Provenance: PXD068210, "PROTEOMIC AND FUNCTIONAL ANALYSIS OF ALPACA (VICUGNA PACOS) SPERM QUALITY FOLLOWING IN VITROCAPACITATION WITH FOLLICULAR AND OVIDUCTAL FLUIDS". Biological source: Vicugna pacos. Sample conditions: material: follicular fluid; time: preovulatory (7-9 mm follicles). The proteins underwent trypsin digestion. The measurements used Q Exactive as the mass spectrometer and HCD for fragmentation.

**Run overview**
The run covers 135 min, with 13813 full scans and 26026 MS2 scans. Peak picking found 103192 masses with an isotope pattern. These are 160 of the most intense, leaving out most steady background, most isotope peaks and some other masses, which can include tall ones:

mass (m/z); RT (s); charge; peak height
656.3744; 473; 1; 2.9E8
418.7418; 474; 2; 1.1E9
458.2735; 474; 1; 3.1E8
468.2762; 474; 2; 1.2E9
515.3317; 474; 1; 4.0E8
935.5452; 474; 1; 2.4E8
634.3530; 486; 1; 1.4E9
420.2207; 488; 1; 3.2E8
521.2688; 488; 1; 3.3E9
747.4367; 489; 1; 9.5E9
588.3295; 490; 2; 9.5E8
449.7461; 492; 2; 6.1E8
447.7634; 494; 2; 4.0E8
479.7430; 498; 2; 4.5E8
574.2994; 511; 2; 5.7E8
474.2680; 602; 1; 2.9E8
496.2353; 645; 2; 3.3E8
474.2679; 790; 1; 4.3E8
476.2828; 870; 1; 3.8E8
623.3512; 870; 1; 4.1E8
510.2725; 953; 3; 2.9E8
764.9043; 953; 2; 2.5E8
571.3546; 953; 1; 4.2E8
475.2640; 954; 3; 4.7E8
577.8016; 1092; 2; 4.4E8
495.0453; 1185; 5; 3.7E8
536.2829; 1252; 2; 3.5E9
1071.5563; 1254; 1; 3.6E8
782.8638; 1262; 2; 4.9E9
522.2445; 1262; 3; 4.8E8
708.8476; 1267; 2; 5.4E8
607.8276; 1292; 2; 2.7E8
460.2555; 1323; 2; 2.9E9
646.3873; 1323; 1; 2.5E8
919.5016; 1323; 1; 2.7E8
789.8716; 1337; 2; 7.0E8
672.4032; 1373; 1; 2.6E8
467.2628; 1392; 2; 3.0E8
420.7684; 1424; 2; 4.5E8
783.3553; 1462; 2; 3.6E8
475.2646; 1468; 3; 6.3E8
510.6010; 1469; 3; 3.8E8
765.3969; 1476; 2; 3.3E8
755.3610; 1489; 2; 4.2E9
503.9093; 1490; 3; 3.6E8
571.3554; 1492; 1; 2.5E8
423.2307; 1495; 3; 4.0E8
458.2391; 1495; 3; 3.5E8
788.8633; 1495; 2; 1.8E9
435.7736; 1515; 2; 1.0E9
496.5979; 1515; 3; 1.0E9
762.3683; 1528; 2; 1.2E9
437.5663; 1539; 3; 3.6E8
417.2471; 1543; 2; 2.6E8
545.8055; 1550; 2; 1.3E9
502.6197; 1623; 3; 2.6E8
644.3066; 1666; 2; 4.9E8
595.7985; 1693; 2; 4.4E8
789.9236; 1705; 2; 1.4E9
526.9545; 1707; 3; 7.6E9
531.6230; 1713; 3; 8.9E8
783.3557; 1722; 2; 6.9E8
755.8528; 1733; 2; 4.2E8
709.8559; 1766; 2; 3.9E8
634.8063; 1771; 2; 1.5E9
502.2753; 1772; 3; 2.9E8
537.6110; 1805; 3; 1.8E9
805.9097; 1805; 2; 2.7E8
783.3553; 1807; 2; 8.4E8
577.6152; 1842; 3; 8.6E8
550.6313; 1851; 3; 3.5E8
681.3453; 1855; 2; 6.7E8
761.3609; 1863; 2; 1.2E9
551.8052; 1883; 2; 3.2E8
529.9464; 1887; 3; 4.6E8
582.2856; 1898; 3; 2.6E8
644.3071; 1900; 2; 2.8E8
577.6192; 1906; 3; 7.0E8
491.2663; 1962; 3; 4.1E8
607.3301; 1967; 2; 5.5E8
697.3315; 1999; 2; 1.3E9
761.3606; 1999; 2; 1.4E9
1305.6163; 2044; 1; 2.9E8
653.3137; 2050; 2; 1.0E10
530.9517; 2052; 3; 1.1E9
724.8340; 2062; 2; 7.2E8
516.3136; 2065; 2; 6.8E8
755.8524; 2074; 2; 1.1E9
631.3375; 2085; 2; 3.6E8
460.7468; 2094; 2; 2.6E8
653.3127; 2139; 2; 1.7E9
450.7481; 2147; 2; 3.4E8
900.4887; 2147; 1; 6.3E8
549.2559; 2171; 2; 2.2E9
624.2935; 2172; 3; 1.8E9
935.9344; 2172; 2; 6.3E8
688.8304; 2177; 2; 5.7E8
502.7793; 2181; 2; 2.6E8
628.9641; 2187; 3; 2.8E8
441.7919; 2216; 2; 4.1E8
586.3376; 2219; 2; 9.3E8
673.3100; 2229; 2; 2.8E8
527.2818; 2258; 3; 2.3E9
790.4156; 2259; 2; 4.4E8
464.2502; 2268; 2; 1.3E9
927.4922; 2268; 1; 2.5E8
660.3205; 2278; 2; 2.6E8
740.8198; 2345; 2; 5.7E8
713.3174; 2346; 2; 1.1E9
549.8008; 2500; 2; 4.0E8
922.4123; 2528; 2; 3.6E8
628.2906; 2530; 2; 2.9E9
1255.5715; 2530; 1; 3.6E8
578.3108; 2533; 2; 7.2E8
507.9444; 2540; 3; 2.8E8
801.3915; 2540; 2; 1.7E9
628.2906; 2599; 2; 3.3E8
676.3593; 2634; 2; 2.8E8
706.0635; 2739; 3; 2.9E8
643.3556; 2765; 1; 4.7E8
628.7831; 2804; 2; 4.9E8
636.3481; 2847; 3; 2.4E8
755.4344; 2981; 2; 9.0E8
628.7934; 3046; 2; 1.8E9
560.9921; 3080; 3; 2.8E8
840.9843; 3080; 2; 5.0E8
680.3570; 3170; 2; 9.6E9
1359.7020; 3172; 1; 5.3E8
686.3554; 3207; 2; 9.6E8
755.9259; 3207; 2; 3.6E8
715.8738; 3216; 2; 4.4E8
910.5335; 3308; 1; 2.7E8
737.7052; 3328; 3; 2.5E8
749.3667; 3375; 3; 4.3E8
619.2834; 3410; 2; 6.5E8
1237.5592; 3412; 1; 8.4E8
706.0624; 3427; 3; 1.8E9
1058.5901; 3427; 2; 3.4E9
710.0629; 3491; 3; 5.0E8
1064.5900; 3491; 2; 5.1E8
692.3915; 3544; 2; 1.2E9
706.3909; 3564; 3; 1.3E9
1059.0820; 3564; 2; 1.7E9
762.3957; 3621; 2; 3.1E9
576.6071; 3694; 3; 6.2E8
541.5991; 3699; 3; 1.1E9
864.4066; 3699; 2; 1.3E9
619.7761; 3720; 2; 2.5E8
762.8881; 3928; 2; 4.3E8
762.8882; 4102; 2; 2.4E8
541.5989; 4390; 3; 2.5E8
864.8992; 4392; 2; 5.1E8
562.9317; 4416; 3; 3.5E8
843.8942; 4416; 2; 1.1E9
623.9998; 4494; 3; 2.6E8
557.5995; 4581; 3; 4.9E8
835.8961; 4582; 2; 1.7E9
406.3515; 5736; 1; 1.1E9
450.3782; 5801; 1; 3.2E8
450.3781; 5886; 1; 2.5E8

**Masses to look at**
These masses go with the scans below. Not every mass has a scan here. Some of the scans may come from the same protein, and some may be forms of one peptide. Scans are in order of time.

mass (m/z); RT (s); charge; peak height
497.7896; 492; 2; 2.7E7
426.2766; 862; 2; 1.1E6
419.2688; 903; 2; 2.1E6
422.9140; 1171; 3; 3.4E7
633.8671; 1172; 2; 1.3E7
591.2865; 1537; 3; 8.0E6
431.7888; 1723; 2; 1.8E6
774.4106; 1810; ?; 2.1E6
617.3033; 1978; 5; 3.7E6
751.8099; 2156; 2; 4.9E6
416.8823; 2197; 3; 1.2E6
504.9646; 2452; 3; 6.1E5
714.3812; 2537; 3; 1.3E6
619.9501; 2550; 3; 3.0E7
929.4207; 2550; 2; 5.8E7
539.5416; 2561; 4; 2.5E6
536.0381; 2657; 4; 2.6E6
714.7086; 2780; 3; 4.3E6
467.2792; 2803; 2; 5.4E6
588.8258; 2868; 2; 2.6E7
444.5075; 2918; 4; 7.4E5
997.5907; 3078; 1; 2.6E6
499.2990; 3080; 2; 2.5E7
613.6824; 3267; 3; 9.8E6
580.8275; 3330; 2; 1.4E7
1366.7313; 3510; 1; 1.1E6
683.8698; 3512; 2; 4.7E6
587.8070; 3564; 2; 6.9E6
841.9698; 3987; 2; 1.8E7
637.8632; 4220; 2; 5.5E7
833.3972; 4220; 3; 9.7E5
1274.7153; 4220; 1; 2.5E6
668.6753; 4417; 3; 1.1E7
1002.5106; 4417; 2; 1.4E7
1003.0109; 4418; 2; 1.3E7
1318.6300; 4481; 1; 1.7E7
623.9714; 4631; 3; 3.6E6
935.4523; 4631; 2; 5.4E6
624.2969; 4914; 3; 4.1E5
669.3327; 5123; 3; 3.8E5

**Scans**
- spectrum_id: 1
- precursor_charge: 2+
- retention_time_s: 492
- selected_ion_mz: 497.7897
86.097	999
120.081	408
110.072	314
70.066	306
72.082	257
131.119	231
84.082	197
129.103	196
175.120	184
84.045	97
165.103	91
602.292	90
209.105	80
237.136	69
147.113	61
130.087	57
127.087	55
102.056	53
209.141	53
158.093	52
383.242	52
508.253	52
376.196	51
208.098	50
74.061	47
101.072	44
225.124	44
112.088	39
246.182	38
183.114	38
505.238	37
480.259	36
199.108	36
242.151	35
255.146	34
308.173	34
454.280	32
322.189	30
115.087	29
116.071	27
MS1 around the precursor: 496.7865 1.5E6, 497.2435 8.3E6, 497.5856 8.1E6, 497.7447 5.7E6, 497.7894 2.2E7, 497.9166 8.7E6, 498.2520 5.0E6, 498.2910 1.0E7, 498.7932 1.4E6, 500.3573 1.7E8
Ion assignments: immonium V 72.082 | immonium E-18 84.045 | immonium K-17 84.082 | immonium L/I 86.097 | immonium Q 101.072 | immonium E 102.056 | immonium H 110.072 | y1-18 129.103 | y1-17 130.087 | y1 147.113 | internal AH 209.105 | internal HV-28 209.141 | b2-17 225.124 | internal HV 237.136 | b2 242.151 | y2 246.182 | internal AHV 308.173 | internal IAH 322.189 | y3 383.242 | y4 454.280
Top hit: LQGEIAHVK
Confidence in the match: medium
Source protein: Keratin, type II cytoskeletal 2 epidermal (KRT2, P35908, Homo sapiens) (or a close relative), a common contaminant, if the peptide is right

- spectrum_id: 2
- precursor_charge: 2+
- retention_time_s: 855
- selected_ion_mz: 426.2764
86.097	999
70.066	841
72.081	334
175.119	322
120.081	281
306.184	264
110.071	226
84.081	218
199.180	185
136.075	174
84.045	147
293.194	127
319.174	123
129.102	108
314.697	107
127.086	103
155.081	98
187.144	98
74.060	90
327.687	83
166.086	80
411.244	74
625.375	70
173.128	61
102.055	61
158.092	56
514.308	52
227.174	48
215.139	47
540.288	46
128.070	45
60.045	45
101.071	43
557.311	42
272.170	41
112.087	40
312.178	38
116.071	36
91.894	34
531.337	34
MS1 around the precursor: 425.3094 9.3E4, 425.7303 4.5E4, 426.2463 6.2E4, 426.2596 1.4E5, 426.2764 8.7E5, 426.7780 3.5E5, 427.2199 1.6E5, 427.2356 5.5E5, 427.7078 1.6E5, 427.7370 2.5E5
Ion assignments: none made
Top hit: no peptide assigned

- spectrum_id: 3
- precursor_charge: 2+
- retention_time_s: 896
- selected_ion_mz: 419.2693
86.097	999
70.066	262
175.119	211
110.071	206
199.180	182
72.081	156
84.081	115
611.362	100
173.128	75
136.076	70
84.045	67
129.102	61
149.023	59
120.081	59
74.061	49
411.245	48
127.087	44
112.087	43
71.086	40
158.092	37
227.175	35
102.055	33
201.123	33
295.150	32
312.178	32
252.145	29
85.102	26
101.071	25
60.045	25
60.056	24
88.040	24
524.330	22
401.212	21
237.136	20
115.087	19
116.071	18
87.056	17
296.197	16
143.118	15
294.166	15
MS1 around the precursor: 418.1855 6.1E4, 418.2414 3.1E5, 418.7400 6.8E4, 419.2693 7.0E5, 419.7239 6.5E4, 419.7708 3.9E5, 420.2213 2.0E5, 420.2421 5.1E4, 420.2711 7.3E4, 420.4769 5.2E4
Ion assignments: immonium S 60.045 | immonium V 72.081 | immonium L/I 86.097 | immonium H 110.071 | immonium R-17 112.087 | y1-17 158.092 | internal LS-28 173.128 | y1 175.119 | a2 199.180 | internal LS 201.123 | b2 227.175 | internal VH 237.136 | y2-18 294.166 | y2-17 295.150 | b3-18 296.197 | y2 312.178 | y3 411.245 | y4 524.330 | y5 611.362
Top hit: LLSIVHR
Confidence in the match: high
Source protein: a variant or close relative of Serpin A3-8-like (LOC107033900, A0ABM5DGQ6)

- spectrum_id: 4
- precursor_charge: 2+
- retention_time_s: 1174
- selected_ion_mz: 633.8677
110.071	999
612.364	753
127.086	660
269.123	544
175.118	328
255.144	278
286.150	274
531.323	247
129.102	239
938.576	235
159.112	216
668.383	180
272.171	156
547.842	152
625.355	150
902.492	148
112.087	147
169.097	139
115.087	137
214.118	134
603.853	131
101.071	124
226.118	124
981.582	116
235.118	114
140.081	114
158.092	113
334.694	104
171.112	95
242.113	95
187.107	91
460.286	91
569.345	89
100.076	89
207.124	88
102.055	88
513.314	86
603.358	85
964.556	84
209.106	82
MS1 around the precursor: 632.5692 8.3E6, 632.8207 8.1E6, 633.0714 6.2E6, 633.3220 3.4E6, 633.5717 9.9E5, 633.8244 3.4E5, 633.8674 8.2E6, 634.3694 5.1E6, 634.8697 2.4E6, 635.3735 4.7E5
Ion assignments: immonium Q 101.071 | a1 102.055 | immonium R-17 112.087 | y1-17 158.092 | y1 175.118 | y2-17 255.144 | b2-17 269.123 | y2 272.171 | b2 286.150 | y4 513.314 | y9(2+) 569.345 | p-17(2+) 625.355 | y8-17 964.556 | y8 981.582
Top hit: ERPTK(carb)VQLPR
Confidence in the match: fairly high
Source protein: Alpha-2-antiplasmin isoform X1 (SERPINF2, A0A6J0AV35)

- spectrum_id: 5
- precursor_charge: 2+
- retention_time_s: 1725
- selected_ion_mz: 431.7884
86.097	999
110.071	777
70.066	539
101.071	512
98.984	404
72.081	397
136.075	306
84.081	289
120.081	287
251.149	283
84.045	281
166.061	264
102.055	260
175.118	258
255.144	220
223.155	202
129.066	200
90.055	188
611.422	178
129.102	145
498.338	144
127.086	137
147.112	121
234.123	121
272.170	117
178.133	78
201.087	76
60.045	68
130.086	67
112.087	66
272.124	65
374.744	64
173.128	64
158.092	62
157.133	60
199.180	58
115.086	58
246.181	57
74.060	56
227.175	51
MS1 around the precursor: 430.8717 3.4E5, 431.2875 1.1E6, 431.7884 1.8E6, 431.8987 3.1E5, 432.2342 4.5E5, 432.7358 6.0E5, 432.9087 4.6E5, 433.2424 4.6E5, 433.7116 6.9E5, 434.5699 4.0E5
Ion assignments: immonium P 70.066 | immonium L/I 86.097 | immonium H 110.071 | immonium R-17 112.087 | y1-17 158.092 | y1 175.118 | internal LL-28 199.180 | a2 223.155 | internal LL 227.175 | b2 251.149 | y2-17 255.144 | y2 272.170 | y6(2+) 374.744 | y4 498.338 | y5 611.422
Top hit: IHLLLPR as its M+1 isotope
Confidence in the match: high
Source protein: Serpin A3-8-like (LOC116280892, A0ABM5DGR5)

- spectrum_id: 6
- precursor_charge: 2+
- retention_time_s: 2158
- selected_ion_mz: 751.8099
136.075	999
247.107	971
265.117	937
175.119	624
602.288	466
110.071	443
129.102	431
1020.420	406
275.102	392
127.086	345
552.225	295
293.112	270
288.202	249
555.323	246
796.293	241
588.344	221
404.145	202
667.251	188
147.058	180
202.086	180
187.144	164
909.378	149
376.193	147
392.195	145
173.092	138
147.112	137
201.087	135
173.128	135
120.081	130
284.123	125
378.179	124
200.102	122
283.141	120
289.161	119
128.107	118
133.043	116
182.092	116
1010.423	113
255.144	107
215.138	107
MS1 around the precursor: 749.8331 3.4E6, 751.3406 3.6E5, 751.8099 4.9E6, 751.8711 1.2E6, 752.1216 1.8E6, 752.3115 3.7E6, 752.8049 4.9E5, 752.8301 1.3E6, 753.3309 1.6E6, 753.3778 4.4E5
Ion assignments: y1-18 129.102 | immonium C(cam) 133.043 | immonium Y 136.075 | y1 147.112 | a2 265.117 | b2-18 275.102 | b2 293.112 | y3 378.179 | b3-18 404.145 | y5 667.251 | y6 796.293 | y7 909.378 | y8 1010.423
Top hit: EYEATLEEC(cam)C(cam)AK
Confidence in the match: high
Source protein: Albumin (ALB, P02769, Bos taurus), a common contaminant

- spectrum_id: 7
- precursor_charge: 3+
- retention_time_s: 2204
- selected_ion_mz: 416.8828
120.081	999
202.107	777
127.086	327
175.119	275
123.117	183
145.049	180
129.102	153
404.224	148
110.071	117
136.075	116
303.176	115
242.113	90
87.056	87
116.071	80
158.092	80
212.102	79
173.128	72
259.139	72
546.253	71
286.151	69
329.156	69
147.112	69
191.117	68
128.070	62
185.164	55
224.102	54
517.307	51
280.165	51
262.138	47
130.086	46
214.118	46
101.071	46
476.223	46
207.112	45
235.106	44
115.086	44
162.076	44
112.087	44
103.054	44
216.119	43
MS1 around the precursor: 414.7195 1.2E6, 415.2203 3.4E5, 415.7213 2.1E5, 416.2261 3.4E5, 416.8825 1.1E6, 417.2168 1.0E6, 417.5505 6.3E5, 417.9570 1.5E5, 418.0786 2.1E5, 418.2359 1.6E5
Ion assignments: immonium N 87.056 | immonium Q 101.071 | immonium R-17 112.087 | immonium F 120.081 | y1-17 158.092 | y1 175.119 | b2-17 242.113 | b2 259.139 | y2-17 286.151 | y2 303.176 | y3 404.224 | y4 517.307
Top hit: SK(carb)FDPNLTQR
Confidence in the match: medium
Alternative assignments: (carb)-SKFDPNLTQR (very low)
Source protein: Alpha-2-antiplasmin isoform X1 (SERPINF2, A0A6J0AV35)

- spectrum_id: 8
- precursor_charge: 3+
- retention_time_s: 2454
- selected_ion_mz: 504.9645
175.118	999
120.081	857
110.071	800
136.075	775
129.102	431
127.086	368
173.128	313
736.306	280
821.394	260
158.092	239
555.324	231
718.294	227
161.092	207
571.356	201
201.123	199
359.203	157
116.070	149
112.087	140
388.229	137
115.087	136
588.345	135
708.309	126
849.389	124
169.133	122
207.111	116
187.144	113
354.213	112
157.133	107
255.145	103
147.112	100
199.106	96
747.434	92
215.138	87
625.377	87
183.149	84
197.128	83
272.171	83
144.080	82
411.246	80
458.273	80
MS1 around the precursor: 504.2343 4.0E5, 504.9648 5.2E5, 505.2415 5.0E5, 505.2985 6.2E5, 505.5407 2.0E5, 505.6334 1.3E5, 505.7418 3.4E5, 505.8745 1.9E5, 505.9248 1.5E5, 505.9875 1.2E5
Ion assignments: immonium H 110.071 | immonium R-17 112.087 | immonium F 120.081 | y1-17 158.092 | y1 175.118 | y3 411.246 | y5 625.377
Top hit: FNRPFLLTIVHR
Confidence in the match: very low
Source protein: Serpin A3-8-like (LOC107033900, A0ABM5DGQ6), if the peptide is right

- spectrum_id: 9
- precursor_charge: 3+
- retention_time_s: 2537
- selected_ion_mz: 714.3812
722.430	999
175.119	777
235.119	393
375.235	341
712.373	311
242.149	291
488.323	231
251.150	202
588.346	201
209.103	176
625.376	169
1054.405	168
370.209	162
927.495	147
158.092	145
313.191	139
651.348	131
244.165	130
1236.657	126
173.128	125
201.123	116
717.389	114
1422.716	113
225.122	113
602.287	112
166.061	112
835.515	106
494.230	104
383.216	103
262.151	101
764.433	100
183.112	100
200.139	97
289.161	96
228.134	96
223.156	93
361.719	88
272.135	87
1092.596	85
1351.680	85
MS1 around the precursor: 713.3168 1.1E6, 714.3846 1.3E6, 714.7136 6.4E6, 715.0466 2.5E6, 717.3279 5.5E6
Ion assignments: y1-17 158.092 | internal LS-28 173.128 | y1 175.119 | internal LS-18 183.112 | internal QV-28 200.139 | internal LS 201.123 | internal HA 209.103 | internal LH-28 223.156 | b2-17 225.122 | internal QV 228.134 | internal PH 235.119 | b2 242.149 | internal LH 251.150 | y2 262.151 | y5(2+) 313.191 | y6(2+) 361.719 | b3 370.209 | y3 375.235 | y4 488.323 | y5 625.376 | y6 722.430 | y7 835.515 | y9 1092.596 | y11 1236.657 | y12 1351.680 | y13 1422.716
Top hit: LQQVLHADSGPC(cam)LPHLLSR
Confidence in the match: high
Source protein: Alpha-2-antiplasmin isoform X1 (SERPINF2, A0A6J0AV35)

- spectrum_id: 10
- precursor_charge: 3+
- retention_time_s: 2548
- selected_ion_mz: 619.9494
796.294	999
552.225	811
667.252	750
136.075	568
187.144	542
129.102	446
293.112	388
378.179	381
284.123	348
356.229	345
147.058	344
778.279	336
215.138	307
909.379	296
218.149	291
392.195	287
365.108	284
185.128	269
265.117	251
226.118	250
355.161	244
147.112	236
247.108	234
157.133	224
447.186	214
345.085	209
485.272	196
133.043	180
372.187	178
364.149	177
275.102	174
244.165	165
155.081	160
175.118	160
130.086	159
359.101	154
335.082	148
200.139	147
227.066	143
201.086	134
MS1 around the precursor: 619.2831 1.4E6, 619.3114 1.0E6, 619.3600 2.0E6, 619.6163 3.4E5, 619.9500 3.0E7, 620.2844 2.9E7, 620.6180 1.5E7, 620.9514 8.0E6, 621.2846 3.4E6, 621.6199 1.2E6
Compared with scan 6, the neutral mass is about 355.22 Da heavier. Shared peaks include that scan's y1, y3, y5, y6 and y7.
Ion assignments: y1-18 129.102 | y1-17 130.086 | immonium C(cam) 133.043 | immonium Y 136.075 | y1 147.112 | a2 157.133 | b2 185.128 | internal TL-28 187.144 | y2-18 200.139 | internal EA 201.086 | internal TL 215.138 | y2 218.149 | internal EY-28 265.117 | internal EY-18 275.102 | internal EY 293.112 | b3 356.229 | internal YEA 364.149 | internal AK(carb)E 372.187 | y3 378.179 | b4 485.272 | y5 667.252 | y6-18 778.279 | y6 796.294 | y7 909.379
Top hit: LAK(carb)EYEATLEEC(cam)C(cam)AK
Confidence in the match: fairly high
Source protein: Albumin (ALB, P02769, Bos taurus), a common contaminant

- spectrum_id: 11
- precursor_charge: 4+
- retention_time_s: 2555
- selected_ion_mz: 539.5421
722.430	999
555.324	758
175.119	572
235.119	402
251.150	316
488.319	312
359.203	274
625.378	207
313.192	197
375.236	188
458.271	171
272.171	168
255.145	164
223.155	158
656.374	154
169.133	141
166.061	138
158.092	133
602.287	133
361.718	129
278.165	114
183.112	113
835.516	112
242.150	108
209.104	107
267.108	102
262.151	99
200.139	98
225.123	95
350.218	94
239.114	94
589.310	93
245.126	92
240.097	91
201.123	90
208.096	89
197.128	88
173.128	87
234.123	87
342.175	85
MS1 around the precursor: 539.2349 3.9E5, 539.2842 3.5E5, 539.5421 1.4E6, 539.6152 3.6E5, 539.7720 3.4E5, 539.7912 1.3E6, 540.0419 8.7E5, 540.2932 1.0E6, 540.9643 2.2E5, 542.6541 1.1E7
Ion assignments: y1-17 158.092 | internal LS-28 173.128 | y1 175.119 | internal LS-18 183.112 | internal LS 201.123 | internal HA 209.104 | internal LH-28 223.155 | b2-17 225.123 | internal PH 235.119 | b2 242.150 | y2-17 245.126 | internal LH 251.150 | y2 262.151 | y5(2+) 313.192 | internal VLH 350.218 | y6(2+) 361.718 | y3 375.236 | y4 488.319 | y5 625.378 | y6 722.430 | y7 835.516
Top hit: LQQVLHADSGPC(pam)LPHLLSR
Confidence in the match: very low
Source protein: Alpha-2-antiplasmin isoform X1 (SERPINF2, A0A6J0AV35), if the peptide is right

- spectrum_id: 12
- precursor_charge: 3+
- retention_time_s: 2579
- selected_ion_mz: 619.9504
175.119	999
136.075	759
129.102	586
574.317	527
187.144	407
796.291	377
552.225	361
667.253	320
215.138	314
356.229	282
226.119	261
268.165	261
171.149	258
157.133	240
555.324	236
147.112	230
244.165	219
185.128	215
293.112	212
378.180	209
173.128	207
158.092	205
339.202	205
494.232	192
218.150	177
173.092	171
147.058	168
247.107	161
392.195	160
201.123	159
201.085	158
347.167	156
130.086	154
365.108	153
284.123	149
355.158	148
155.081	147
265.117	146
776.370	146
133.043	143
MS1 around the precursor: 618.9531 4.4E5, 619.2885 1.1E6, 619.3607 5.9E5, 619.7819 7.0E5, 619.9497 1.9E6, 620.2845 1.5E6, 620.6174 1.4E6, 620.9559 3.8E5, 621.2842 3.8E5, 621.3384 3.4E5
Ion assignments: y1-18 129.102 | y1-17 130.086 | immonium C(cam) 133.043 | immonium Y 136.075 | y1 147.112 | a2 157.133 | b2 185.128 | y2-17 201.123 | y2 218.150 | b3-17 339.202 | b3 356.229 | y3 378.180 | y5 667.253 | y6 796.291
Top hit: LAK(carb)EYEATLEEC(cam)C(cam)AK
Confidence in the match: low
Source protein: Albumin (ALB, P02769, Bos taurus), a common contaminant, if the peptide is right

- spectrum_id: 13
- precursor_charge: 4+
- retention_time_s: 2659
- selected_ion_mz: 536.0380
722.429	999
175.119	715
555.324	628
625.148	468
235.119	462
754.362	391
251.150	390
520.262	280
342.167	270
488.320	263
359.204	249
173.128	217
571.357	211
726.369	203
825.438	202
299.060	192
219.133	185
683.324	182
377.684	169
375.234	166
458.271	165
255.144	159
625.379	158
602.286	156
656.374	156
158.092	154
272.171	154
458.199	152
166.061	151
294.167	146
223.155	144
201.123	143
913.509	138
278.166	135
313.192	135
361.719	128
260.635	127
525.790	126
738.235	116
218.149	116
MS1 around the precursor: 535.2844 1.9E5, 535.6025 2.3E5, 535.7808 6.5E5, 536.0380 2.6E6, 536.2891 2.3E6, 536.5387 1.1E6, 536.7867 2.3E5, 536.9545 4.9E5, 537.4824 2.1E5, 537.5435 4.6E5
Same neutral mass as scan 9, in a different charge state, but 2 min later. The peaks in common include scan 9's y1, y3, y4, y5, y5(2+), y6 and y6(2+).
Ion assignments: y1-17 158.092 | y1 175.119 | y5(2+) 313.192 | y6(2+) 361.719 | y3 375.234 | y4 488.320 | y5 625.379 | y6 722.429
Top hit: LQQVLHADSGPC(cam)LPHLLSR
Confidence in the match: fairly high
Source protein: Alpha-2-antiplasmin isoform X1 (SERPINF2, A0A6J0AV35)

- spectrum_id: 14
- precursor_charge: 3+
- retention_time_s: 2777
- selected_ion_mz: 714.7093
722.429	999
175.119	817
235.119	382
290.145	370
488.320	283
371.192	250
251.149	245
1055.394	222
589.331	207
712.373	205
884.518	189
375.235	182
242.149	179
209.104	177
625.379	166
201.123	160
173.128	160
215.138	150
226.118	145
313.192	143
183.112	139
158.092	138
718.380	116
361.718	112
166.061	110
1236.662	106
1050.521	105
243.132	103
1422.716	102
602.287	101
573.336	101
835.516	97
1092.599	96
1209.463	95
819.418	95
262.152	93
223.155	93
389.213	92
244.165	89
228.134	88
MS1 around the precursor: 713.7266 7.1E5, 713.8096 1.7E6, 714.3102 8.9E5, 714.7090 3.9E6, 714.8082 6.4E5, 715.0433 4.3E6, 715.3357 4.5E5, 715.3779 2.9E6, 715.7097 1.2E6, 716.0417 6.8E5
Compared with scan 13, the neutral mass is about 0.98 Da heavier. Shared peaks include that scan's y1, y3, y4, y5, y5(2+), y6 and y6(2+).
Ion assignments: y1-17 158.092 | internal LS-28 173.128 | y1 175.119 | internal LS-18 183.112 | internal LS 201.123 | internal HA 209.104 | internal LH-28 223.155 | internal PH 235.119 | b2 242.149 | internal LH 251.149 | y2 262.152 | y5(2+) 313.192 | y6(2+) 361.718 | b3 371.192 | y3 375.235 | y4 488.320 | y5 625.379 | y6 722.429 | y7 835.516 | b10 1050.521 | y9 1092.599 | y11 1236.662 | y13 1422.716
Top hit: LQQ(deam)VLHADSGPC(cam)LPHLLSR
Confidence in the match: low
Alternative assignments: LQ(deam)QVLHADSGPC(cam)LPHLLSR (very low)
Source protein: Alpha-2-antiplasmin isoform X1 (SERPINF2, A0A6J0AV35)

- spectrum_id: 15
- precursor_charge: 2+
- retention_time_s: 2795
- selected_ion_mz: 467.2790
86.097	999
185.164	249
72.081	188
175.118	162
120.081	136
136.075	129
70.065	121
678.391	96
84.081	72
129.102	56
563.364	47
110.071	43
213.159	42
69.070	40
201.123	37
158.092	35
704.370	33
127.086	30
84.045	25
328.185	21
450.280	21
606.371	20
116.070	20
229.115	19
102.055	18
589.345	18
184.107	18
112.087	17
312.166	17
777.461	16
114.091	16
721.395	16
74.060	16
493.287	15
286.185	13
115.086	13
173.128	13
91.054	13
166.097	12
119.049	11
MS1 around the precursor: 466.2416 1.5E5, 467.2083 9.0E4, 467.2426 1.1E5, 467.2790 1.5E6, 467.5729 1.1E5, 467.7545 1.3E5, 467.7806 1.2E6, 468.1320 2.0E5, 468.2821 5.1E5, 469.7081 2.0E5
Ion assignments: immonium V 72.081 | immonium L/I 86.097 | immonium R-17 112.087 | immonium F 120.081 | y1-17 158.092 | y1 175.118 | a2 185.164 | b2 213.159 | b3 328.185 | y3 493.287 | y4-17 589.345 | y4 606.371 | y5-17 704.370 | y5 721.395
Top hit: IVDLFK(carb)R
Confidence in the match: low
Source protein: Serpin A3-8-like (LOC107033900, A0ABM5DGQ6), if the peptide is right

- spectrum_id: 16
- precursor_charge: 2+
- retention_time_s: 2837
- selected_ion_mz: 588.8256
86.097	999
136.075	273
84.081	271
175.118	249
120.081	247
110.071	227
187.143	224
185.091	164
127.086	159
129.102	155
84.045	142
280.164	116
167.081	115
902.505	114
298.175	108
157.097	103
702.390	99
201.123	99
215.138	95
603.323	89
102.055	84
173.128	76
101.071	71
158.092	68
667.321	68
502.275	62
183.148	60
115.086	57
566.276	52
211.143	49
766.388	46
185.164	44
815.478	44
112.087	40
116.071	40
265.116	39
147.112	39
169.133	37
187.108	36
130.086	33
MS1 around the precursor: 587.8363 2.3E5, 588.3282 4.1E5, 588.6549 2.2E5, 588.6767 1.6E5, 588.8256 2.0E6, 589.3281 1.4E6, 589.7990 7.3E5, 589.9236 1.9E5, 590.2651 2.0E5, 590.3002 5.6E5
Ion assignments: immonium L/I 86.097 | immonium R-17 112.087 | immonium F 120.081 | internal PS-28 157.097 | y1-17 158.092 | internal PS-18 167.081 | internal SL-28 173.128 | y1 175.118 | a2 183.148 | internal PS 185.091 | internal SL 201.123 | b2 211.143 | b3-18 280.164 | b3 298.175 | y4-64 502.275 | y4 566.276 | y5-64 603.323 | y5 667.321 | y6-64 702.390 | y6 766.388 | y7-64 815.478 | y8-64 902.505
Top hit: IPSLVTPM(ox)FR
Confidence in the match: high
Source protein: Serpin A3-8-like (LOC107033900, A0ABM5DGQ6)

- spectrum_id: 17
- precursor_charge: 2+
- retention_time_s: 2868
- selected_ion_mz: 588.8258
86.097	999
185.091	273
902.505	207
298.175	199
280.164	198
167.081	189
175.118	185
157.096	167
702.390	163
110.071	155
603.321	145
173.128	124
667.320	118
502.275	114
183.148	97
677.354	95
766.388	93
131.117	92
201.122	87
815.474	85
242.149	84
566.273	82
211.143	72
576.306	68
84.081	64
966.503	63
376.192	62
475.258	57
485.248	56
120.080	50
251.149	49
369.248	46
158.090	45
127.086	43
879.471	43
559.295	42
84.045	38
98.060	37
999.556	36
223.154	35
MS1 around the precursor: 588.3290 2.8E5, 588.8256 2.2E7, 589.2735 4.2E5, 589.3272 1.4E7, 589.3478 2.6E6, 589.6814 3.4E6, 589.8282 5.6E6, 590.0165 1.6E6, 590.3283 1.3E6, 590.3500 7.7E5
Same precursor as scan 16. The peaks in common include scan 16's b2, b3, y1, y4, y5 and y6.
Ion assignments: immonium L/I 86.097 | immonium F 120.080 | internal PS-28 157.096 | y1-17 158.090 | internal PS-18 167.081 | internal SL-28 173.128 | y1 175.118 | a2 183.148 | internal PS 185.091 | internal SL 201.122 | b2 211.143 | b3-18 280.164 | b3 298.175 | y4-64 502.275 | y4 566.273 | y5-64 603.321 | y5 667.320 | y6-64 702.390 | y6 766.388 | y7-64 815.474 | y7 879.471 | y8-64 902.505 | y8 966.503 | y9-64 999.556
Top hit: IPSLVTPM(ox)FR
Confidence in the match: high
Source protein: Serpin A3-8-like (LOC107033900, A0ABM5DGQ6)

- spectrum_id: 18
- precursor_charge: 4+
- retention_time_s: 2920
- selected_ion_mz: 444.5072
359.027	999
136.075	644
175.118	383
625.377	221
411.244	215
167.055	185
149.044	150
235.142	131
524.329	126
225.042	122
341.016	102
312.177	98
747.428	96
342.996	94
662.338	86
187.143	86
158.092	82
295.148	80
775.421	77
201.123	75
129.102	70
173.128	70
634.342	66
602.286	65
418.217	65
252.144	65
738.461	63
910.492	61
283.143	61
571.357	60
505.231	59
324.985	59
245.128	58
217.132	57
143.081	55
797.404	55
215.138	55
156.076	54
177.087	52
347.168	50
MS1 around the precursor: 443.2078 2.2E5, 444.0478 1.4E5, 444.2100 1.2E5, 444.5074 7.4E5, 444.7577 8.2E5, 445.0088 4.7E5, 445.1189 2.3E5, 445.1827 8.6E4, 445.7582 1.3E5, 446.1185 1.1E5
Ion assignments: immonium Y 136.075 | y1-17 158.092 | y1 175.118 | internal LT-28 187.143 | internal LT 215.138 | a2 235.142 | b2-18 245.128 | y2-17 295.148 | y2 312.177 | y3 411.244 | internal FNR 418.217 | y4 524.329 | y5 625.377 | b5-18 662.338 | y6 738.461
Top hit: VYFNRPFLLTIVHR
Confidence in the match: fairly high
Source protein: Serpin A3-8-like (LOC107033900, A0ABM5DGQ6)

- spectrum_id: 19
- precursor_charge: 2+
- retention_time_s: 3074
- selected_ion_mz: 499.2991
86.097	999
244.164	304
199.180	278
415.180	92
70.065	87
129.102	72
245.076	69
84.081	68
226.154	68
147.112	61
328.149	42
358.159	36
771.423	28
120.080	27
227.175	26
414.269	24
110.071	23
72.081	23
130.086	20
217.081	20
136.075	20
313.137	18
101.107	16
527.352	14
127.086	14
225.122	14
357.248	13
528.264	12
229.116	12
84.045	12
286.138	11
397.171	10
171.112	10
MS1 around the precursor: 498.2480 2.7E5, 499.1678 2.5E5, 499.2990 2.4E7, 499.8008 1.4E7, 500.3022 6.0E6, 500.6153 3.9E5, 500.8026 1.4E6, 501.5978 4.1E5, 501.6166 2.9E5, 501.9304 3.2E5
Ion assignments: immonium P 70.065 | immonium E-18 84.045 | immonium K-17 84.081 | immonium L/I 86.097 | immonium K 101.107 | y1-18 129.102 | y1-17 130.086 | y1 147.112 | internal LG 171.112 | a2 199.180 | internal DE-28 217.081 | y2-18 226.154 | b2 227.175 | internal ID 229.116 | y2 244.164 | internal DE 245.076 | y3 357.248 | internal IDE 358.159 | y4 414.269 | internal DELG 415.180 | y5 527.352 | y7 771.423
Top hit: LIDELGLPK
Confidence in the match: high
Source protein: Serpin A3-8-like (LOC107033900, A0ABM5DGQ6)

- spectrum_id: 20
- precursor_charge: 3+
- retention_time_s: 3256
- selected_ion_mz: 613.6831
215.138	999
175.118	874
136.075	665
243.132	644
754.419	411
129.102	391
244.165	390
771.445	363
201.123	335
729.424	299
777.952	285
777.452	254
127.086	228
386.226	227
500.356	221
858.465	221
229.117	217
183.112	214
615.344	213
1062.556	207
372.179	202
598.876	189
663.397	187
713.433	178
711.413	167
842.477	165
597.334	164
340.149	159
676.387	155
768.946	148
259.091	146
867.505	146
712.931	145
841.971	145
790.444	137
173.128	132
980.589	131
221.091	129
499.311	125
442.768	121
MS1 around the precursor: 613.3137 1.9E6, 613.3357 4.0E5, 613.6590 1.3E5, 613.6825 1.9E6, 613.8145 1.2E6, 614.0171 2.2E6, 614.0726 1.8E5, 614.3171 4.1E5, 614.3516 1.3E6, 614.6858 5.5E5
Ion assignments: none made
Top hit: unidentified

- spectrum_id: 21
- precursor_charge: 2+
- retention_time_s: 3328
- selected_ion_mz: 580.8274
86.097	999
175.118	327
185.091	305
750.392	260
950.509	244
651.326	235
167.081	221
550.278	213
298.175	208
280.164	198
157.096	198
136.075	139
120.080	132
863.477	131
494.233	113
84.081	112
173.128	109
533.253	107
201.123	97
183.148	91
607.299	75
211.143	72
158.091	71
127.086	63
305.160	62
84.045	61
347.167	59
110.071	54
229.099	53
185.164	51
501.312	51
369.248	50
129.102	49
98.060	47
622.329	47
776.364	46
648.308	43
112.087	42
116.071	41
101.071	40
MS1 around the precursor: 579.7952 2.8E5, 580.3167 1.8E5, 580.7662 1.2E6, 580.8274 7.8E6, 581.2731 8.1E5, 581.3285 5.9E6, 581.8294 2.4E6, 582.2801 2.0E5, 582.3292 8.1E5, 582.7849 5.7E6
Relative to scan 16, the neutral mass is about 16.00 Da lighter. Shared peaks include that scan's b2, b3 and y1. Shifted by that mass: scan 16's y4 to 550.278, y5 to 651.326, y6 to 750.392.
Ion assignments: immonium L/I 86.097 | immonium R-17 112.087 | immonium F 120.080 | internal PS-28 157.096 | y1-17 158.091 | internal PS-18 167.081 | internal SL-28 173.128 | y1 175.118 | a2 183.148 | internal PS 185.091 | internal SL 201.123 | b2 211.143 | internal PM 229.099 | b3-18 280.164 | b3 298.175 | y2-17 305.160 | y4-17 533.253 | y4 550.278 | y5 651.326 | y6 750.392 | y7 863.477 | y8 950.509
Top hit: IPSLVTPMFR
Confidence in the match: high
Source protein: Serpin A3-8-like (LOC107033900, A0ABM5DGQ6)

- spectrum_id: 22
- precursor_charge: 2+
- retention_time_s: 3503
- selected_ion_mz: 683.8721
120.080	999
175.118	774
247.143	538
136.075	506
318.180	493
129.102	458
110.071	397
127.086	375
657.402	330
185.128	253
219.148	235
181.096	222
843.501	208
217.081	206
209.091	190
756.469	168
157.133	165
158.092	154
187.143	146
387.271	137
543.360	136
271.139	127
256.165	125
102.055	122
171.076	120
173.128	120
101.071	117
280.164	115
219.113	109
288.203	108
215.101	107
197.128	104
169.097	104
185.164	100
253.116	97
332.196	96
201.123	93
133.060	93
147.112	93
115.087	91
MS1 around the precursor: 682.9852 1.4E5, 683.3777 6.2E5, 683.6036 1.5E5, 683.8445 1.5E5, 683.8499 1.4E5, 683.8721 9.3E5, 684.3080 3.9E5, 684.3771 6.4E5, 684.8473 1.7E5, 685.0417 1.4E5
Ion assignments: immonium Q 101.071 | y1-17 158.092 | y1 175.118 | a2 181.096 | b2 209.091 | internal GVV 256.165 | internal VNG 271.139 | a3 280.164 | y2 288.203 | y3 387.271 | y5 543.360 | y6 657.402 | y7 756.469 | y8 843.501
Top hit: (pyro)-QPVDTSVNGVVIR
Confidence in the match: high
Source protein: Inter-alpha-trypsin inhibitor heavy chain H1 (ITIH1, A0A6I9HWR8)

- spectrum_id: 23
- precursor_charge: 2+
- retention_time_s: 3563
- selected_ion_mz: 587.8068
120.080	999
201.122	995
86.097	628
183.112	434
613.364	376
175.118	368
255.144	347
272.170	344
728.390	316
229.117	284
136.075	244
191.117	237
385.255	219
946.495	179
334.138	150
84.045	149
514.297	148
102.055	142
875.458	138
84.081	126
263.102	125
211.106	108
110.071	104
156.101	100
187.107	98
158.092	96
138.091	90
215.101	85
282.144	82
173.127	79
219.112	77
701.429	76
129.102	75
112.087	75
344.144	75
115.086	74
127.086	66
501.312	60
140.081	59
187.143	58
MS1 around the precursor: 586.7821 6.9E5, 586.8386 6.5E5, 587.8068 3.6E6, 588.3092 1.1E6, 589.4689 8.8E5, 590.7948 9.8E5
Ion assignments: immonium E-18 84.045 | immonium L/I 86.097 | a1 102.055 | immonium R-17 112.087 | immonium F 120.080 | y1-17 158.092 | y1 175.118 | internal DV-28 187.107 | internal AF-28 191.117 | a2 201.122 | b2-18 211.106 | internal DV 215.101 | internal AF 219.112 | b2 229.117 | y2-17 255.144 | internal FD 263.102 | y2 272.170 | b3-18 282.144 | internal AFD 334.138 | internal DVE 344.144 | y3 385.255 | y4 514.297 | y5 613.364 | y6 728.390 | y7 875.458 | y8 946.495
Top hit: EVAFDVEIPR
Confidence in the match: high
Source protein: Inter-alpha-trypsin inhibitor heavy chain H1 (ITIH1, A0A6I9HWR8)

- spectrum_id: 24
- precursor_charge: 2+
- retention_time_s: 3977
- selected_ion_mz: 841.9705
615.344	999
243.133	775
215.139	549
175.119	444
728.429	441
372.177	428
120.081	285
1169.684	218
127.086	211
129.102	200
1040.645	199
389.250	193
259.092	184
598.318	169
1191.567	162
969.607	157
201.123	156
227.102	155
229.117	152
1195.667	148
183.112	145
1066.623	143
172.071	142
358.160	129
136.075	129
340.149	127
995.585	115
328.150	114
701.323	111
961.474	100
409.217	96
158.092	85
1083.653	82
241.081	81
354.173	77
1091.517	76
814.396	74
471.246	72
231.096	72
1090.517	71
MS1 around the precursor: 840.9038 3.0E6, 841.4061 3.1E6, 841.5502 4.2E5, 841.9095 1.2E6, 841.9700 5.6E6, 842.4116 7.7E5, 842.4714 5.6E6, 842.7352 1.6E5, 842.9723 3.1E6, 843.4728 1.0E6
Ion assignments: y1-17 158.092 | y1 175.119 | internal EV-28 201.123 | a2 215.139 | internal PE 227.102 | internal EV 229.117 | internal ET 231.096 | internal EE-18 241.081 | b2 243.133 | internal EE 259.092 | internal PET 328.150 | internal EEV-18 340.149 | internal EEV 358.160 | b3 372.177 | y3 389.250 | b4 471.246 | y5-17 598.318 | y5 615.344 | y6 728.429 | y8-17 995.585 | y9-17 1066.623 | y9 1083.653 | y10-17 1195.667
Top hit: LEEVEAK(carb)LLPETLR
Confidence in the match: low
Source protein: Serpin A3-8-like (LOC107033900, A0ABM5DGQ6), if the peptide is right

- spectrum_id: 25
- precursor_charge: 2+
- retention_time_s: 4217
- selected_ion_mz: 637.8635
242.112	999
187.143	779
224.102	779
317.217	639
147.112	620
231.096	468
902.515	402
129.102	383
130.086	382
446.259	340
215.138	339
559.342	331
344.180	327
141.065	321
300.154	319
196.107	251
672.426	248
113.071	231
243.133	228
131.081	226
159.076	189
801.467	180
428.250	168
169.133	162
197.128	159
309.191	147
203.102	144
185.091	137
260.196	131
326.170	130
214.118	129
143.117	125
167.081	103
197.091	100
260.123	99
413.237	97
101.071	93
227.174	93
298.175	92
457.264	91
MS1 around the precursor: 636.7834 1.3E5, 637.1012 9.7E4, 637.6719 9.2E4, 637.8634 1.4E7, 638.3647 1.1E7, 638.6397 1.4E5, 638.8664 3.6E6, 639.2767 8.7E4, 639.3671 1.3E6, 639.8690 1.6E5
Ion assignments: y1-18 129.102 | y1-17 130.086 | a2 131.081 | b2-18 141.065 | y1 147.112 | b2 159.076 | internal TT-18 185.091 | internal TL-28 187.143 | internal TL-18 197.128 | internal TT 203.102 | internal TL 215.138 | internal IL 227.174 | internal TE 231.096 | b3-18 242.112 | internal EI 243.133 | b3 260.123 | y2 260.196 | internal LEG 300.154 | y3 317.217 | internal LTE-18 326.170 | internal LTE 344.180 | internal ILEG 413.237 | y4-18 428.250 | y4 446.259 | internal LTEI 457.264 | y5 559.342 | y6 672.426 | y7 801.467 | y8 902.515
Top hit: GTTLTEILEGLK
Confidence in the match: high
Source protein: Serpin A3-8-like (LOC107033900, A0ABM5DGQ6)

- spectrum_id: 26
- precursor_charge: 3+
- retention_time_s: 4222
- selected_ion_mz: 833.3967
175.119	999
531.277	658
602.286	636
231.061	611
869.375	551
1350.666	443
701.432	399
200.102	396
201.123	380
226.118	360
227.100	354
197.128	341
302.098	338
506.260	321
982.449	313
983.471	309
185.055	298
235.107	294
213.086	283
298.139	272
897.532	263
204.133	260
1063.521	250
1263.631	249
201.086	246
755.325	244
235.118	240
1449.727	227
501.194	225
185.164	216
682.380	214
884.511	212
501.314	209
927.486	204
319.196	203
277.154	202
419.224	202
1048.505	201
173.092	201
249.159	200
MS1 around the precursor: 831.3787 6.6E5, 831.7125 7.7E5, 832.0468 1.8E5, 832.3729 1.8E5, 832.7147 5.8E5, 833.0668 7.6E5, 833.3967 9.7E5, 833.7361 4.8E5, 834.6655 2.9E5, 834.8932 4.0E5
Ion assignments: y2-17 201.123 | b2 231.061 | b3 302.098 | y3 319.196 | b5 501.194 | y5 531.277 | y9 1063.521 | y11 1263.631 | y12 1350.666 | y13 1449.727
Top hit: DDAQALYAAEVSSINFRDPDTAK as its M+1 isotope
Confidence in the match: fairly high
Source protein: Serpin A3-8-like (LOC107033900, A0ABM5DGQ6)

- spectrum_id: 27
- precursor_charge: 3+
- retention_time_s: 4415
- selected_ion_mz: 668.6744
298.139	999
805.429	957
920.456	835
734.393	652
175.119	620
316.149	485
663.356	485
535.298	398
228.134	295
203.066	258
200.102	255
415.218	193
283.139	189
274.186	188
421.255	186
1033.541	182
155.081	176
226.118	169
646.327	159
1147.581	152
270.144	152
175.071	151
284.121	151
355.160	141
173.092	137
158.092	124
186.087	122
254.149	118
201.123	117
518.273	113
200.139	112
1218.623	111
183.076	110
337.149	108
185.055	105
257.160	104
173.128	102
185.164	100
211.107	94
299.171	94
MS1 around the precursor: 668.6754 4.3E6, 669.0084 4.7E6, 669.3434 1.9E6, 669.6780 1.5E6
Ion assignments: internal AT-18 155.081 | y1-17 158.092 | internal AT 173.092 | internal SL-28 173.128 | a2 175.071 | y1 175.119 | b2-18 185.055 | internal AN 186.087 | internal QA 200.102 | internal VQ-28 200.139 | internal SL 201.123 | b2 203.066 | internal VQ 228.134 | y2-17 257.160 | y2 274.186 | b3-18 298.139 | internal VQA 299.171 | b3 316.149 | b4 415.218 | y3 421.255 | y4-17 518.273 | y4 535.298 | y5-17 646.327 | y5 663.356 | y6 734.393 | y7 805.429 | y8 920.456 | y9 1033.541 | y10 1147.581 | y11 1218.623
Top hit: DSLVQATAANLDAAQNFVR
Confidence in the match: high
Source protein: Inter-alpha-trypsin inhibitor heavy chain H1 (ITIH1, A0A6I9HWR8)

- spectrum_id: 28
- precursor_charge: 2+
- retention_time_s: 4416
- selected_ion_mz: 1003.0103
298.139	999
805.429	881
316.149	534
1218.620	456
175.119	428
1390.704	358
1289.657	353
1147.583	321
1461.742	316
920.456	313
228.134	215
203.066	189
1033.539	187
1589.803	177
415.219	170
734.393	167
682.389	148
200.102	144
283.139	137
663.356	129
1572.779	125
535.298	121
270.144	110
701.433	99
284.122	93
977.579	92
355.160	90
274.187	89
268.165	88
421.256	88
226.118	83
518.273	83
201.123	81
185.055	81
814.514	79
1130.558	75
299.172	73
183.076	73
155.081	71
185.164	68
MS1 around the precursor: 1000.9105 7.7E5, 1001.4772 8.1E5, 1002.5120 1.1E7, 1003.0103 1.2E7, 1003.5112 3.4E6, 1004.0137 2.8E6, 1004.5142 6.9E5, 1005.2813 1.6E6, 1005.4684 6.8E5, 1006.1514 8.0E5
Ion assignments: y1 175.119 | b2-18 185.055 | internal QA 200.102 | internal SL 201.123 | b2 203.066 | internal VQ 228.134 | y2 274.187 | b3-18 298.139 | internal VQA 299.172 | b3 316.149 | b4 415.219 | y3 421.256 | y4-17 518.273 | y4 535.298 | y5 663.356 | y6 734.393 | y7 805.429 | y8 920.456 | y9 1033.539 | y10-17 1130.558 | y10 1147.583 | y11 1218.620 | y12 1289.657 | y13 1390.704 | y14 1461.742 | y15-17 1572.779 | y15 1589.803
Top hit: DSLVQATAANLDAAQNFVR as its M+1 isotope
Confidence in the match: high
Source protein: Inter-alpha-trypsin inhibitor heavy chain H1 (ITIH1, A0A6I9HWR8)

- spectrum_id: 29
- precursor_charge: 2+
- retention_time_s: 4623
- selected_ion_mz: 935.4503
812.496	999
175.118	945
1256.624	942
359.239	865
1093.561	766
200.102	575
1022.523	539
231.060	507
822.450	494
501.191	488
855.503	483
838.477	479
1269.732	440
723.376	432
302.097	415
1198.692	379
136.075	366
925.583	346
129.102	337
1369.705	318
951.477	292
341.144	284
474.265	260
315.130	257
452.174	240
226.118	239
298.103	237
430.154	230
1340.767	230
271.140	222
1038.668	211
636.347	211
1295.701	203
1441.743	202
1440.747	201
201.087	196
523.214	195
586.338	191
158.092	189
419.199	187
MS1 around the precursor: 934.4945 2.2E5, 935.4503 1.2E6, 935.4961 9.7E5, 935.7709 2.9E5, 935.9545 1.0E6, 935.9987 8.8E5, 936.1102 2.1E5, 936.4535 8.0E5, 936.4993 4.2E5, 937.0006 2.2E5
Ion assignments: immonium Y 136.075 | y1-17 158.092 | y1 175.118 | internal AQ 200.102 | internal AE 201.087 | b2 231.060 | internal AQA 271.140 | b3 302.097 | internal DAQ 315.130 | y3-17 419.199 | b4 430.154 | b5 501.191 | y5 636.347 | y6 723.376 | y7 822.450 | y9 1022.523 | y10 1093.561 | y11 1256.624 | y12 1369.705 | y13 1440.747 | y13 iso1 1441.743
Top hit: DDAQALYAAEVSSINFR
Confidence in the match: high
Source protein: Serpin A3-8-like (LOC107033900, A0ABM5DGQ6)

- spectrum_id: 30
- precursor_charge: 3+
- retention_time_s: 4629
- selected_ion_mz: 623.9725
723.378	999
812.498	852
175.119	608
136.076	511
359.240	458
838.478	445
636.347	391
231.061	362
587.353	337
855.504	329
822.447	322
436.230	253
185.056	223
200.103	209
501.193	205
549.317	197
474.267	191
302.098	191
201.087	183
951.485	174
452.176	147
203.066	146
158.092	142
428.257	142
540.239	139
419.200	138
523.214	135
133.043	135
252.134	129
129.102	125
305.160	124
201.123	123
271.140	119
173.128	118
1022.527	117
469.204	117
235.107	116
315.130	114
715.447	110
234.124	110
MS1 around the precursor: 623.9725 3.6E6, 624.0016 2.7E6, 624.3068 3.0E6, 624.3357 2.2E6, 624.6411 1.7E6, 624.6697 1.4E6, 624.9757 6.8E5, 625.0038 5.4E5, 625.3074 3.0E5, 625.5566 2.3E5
The same neutral mass as scan 29, in a different charge state and at about the same time. The peaks in common include that scan's b2, b3, b5, y1, y5, y6, y7 and y9.
Ion assignments: immonium Y 136.076 | y1-17 158.092 | internal SI-28 173.128 | y1 175.119 | internal AQ 200.103 | internal AE 201.087 | internal SI 201.123 | a2 203.066 | b2 231.061 | internal YA 235.107 | internal AQA 271.140 | b3 302.098 | y2-17 305.160 | internal DAQ 315.130 | y3-17 419.200 | y3 436.230 | b5 501.193 | y4 549.317 | y5 636.347 | y6 723.378 | y7 822.447 | y8 951.485 | y9 1022.527
Top hit: DDAQALYAAEVSSINFR
Confidence in the match: high
Source protein: Serpin A3-8-like (LOC107033900, A0ABM5DGQ6)

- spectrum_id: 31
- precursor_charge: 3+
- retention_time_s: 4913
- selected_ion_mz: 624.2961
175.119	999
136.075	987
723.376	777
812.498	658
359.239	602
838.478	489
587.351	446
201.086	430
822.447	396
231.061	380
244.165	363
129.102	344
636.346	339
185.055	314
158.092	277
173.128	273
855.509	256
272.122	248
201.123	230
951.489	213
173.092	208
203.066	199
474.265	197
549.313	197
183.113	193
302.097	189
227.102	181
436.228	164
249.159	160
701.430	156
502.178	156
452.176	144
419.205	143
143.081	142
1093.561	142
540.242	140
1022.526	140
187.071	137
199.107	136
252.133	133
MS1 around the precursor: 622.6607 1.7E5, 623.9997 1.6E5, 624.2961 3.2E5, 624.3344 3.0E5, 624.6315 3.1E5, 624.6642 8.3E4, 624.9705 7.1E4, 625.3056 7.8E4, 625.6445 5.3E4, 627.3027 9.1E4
Compared with scan 30, the neutral mass is about 0.97 Da heavier. The peaks in common include scan 30's y1, y3, y4, y5, y6, y7, y8 and y9.
Ion assignments: immonium Y 136.075 | internal AA 143.081 | y1-17 158.092 | internal AQ(deam)-28 173.092 | internal SI-28 173.128 | y1 175.119 | internal SI-18 183.113 | internal DA 187.071 | internal AQ(deam) 201.086 | internal SI 201.123 | a2 203.066 | b2 231.061 | internal AQ(deam)A 272.122 | b3 302.097 | y3-17 419.205 | y3 436.228 | b5 502.178 | y4 549.313 | y5 636.346 | y6 723.376 | y7 822.447 | y8 951.489 | y9 1022.526 | y10 1093.561
Top hit: DDAQ(deam)ALYAAEVSSINFR
Confidence in the match: fairly high
Source protein: Serpin A3-8-like (LOC107033900, A0ABM5DGQ6)

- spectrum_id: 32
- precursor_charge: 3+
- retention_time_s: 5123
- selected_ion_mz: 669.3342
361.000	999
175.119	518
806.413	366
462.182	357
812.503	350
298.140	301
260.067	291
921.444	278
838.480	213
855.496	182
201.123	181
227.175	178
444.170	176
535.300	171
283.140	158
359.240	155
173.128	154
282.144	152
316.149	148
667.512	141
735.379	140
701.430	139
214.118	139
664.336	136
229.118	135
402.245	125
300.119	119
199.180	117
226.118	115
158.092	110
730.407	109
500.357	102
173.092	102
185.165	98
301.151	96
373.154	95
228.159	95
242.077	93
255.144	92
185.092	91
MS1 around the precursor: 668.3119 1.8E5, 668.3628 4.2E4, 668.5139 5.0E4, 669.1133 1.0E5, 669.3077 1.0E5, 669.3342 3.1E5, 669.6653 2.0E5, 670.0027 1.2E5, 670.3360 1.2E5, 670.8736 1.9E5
Ion assignments: y1-17 158.092 | y1 175.119 | internal QAT-18 283.140 | b3-18 298.140 | internal QAT 301.151 | b3 316.149 | y4 535.300 | y5 664.336 | y6 735.379 | y7 806.413 | y8 921.444
Top hit: DSLVQATAANLDAAQ(deam)NFVR as its M+1 isotope
Confidence in the match: low
Alternative assignments: DSLVQ(deam)ATAANLDAAQ(deam)NFVR (very low); DSLVQATAAN(deam)LDAAQ(deam)NFVR (very low)
Source protein: Inter-alpha-trypsin inhibitor heavy chain H1 (ITIH1, A0A6I9HWR8)

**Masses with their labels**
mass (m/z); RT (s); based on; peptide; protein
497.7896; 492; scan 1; LQGEIAHVK (uncertain); KRT2 of Homo sapiens (or a close relative), a contaminant, if the peptide is right
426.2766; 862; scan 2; unlabelled; -
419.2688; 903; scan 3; LLSIVHR; a variant or close relative of Serpin A3-8-like (A0ABM5DGQ6)
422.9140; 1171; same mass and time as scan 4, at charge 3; ERPTK(carb)VQLPR; SERPINF2
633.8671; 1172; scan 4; ERPTK(carb)VQLPR; SERPINF2
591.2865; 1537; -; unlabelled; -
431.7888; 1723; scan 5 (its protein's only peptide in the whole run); IHLLLPR as its M+1 isotope; Serpin A3-8-like (A0ABM5DGR5) (rests on one peptide)
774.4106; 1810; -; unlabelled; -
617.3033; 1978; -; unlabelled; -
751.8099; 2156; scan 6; EYEATLEEC(cam)C(cam)AK; ALB of Bos taurus, a contaminant
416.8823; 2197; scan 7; SK(carb)FDPNLTQR (site uncertain); SERPINF2
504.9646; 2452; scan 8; FNRPFLLTIVHR (only a guess); Serpin A3-8-like (A0ABM5DGQ6), if the peptide is right
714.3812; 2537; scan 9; LQQVLHADSGPC(cam)LPHLLSR; SERPINF2
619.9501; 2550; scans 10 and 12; LAK(carb)EYEATLEEC(cam)C(cam)AK; ALB of Bos taurus, a contaminant
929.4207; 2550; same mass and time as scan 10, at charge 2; LAK(carb)EYEATLEEC(cam)C(cam)AK; ALB of Bos taurus, a contaminant
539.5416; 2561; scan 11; LQQVLHADSGPC(pam)LPHLLSR (only a guess); SERPINF2, if the peptide is right
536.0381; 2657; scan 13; LQQVLHADSGPC(cam)LPHLLSR; SERPINF2
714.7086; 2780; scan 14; LQQ(deam)VLHADSGPC(cam)LPHLLSR (site uncertain); SERPINF2
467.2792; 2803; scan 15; IVDLFK(carb)R (uncertain); Serpin A3-8-like (A0ABM5DGQ6), if the peptide is right
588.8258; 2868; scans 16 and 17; IPSLVTPM(ox)FR; Serpin A3-8-like (A0ABM5DGQ6)
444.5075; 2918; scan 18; VYFNRPFLLTIVHR; Serpin A3-8-like (A0ABM5DGQ6)
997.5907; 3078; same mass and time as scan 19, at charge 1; LIDELGLPK; Serpin A3-8-like (A0ABM5DGQ6)
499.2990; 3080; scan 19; LIDELGLPK; Serpin A3-8-like (A0ABM5DGQ6)
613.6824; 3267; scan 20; unlabelled; -
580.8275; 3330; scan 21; IPSLVTPMFR; Serpin A3-8-like (A0ABM5DGQ6)
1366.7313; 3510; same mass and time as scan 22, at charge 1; (pyro)-QPVDTSVNGVVIR; ITIH1
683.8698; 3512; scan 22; (pyro)-QPVDTSVNGVVIR; ITIH1
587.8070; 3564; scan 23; EVAFDVEIPR; ITIH1
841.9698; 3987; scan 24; LEEVEAK(carb)LLPETLR (uncertain); Serpin A3-8-like (A0ABM5DGQ6), if the peptide is right
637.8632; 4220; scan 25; GTTLTEILEGLK; Serpin A3-8-like (A0ABM5DGQ6)
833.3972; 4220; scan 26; DDAQALYAAEVSSINFRDPDTAK as its M+1 isotope; Serpin A3-8-like (A0ABM5DGQ6)
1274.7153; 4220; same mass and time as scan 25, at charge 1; GTTLTEILEGLK; Serpin A3-8-like (A0ABM5DGQ6)
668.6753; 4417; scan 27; DSLVQATAANLDAAQNFVR; ITIH1
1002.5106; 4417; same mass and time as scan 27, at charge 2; DSLVQATAANLDAAQNFVR; ITIH1
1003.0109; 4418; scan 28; DSLVQATAANLDAAQNFVR as its M+1 isotope; ITIH1
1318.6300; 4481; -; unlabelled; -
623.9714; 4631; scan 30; DDAQALYAAEVSSINFR; Serpin A3-8-like (A0ABM5DGQ6)
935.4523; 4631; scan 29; DDAQALYAAEVSSINFR; Serpin A3-8-like (A0ABM5DGQ6)
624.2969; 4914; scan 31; DDAQ(deam)ALYAAEVSSINFR; Serpin A3-8-like (A0ABM5DGQ6)
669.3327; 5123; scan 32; DSLVQATAANLDAAQ(deam)NFVR as its M+1 isotope (modification uncertain); ITIH1

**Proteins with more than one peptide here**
- Scans 3, 16, 17, 18, 19, 21, 25, 26, 29, 30 and 31: 7 peptides of Serpin A3-8-like (LOC107033900, A0ABM5DGQ6) or of its close relatives. Scans 8, 15 and 24 may belong here too.
- Scans 4, 7, 9, 13 and 14: 3 peptides of Alpha-2-antiplasmin isoform X1 (SERPINF2, A0A6J0AV35). These scans cover residues 132-150, 243-252 and 329-338 of its 491 residues. Scan 11 may belong here too.
- Scans 6 and 10: 2 peptides of Albumin (ALB, P02769, Bos taurus), a common contaminant. These scans cover residues 372-386 of its 607 residues. Scan 12 may belong here too.
- Scans 22, 23, 27, 28 and 32: 3 peptides of Inter-alpha-trypsin inhibitor heavy chain H1 (ITIH1, A0A6I9HWR8). These scans cover residues 41-53, 83-92 and 341-359 of its 910 residues.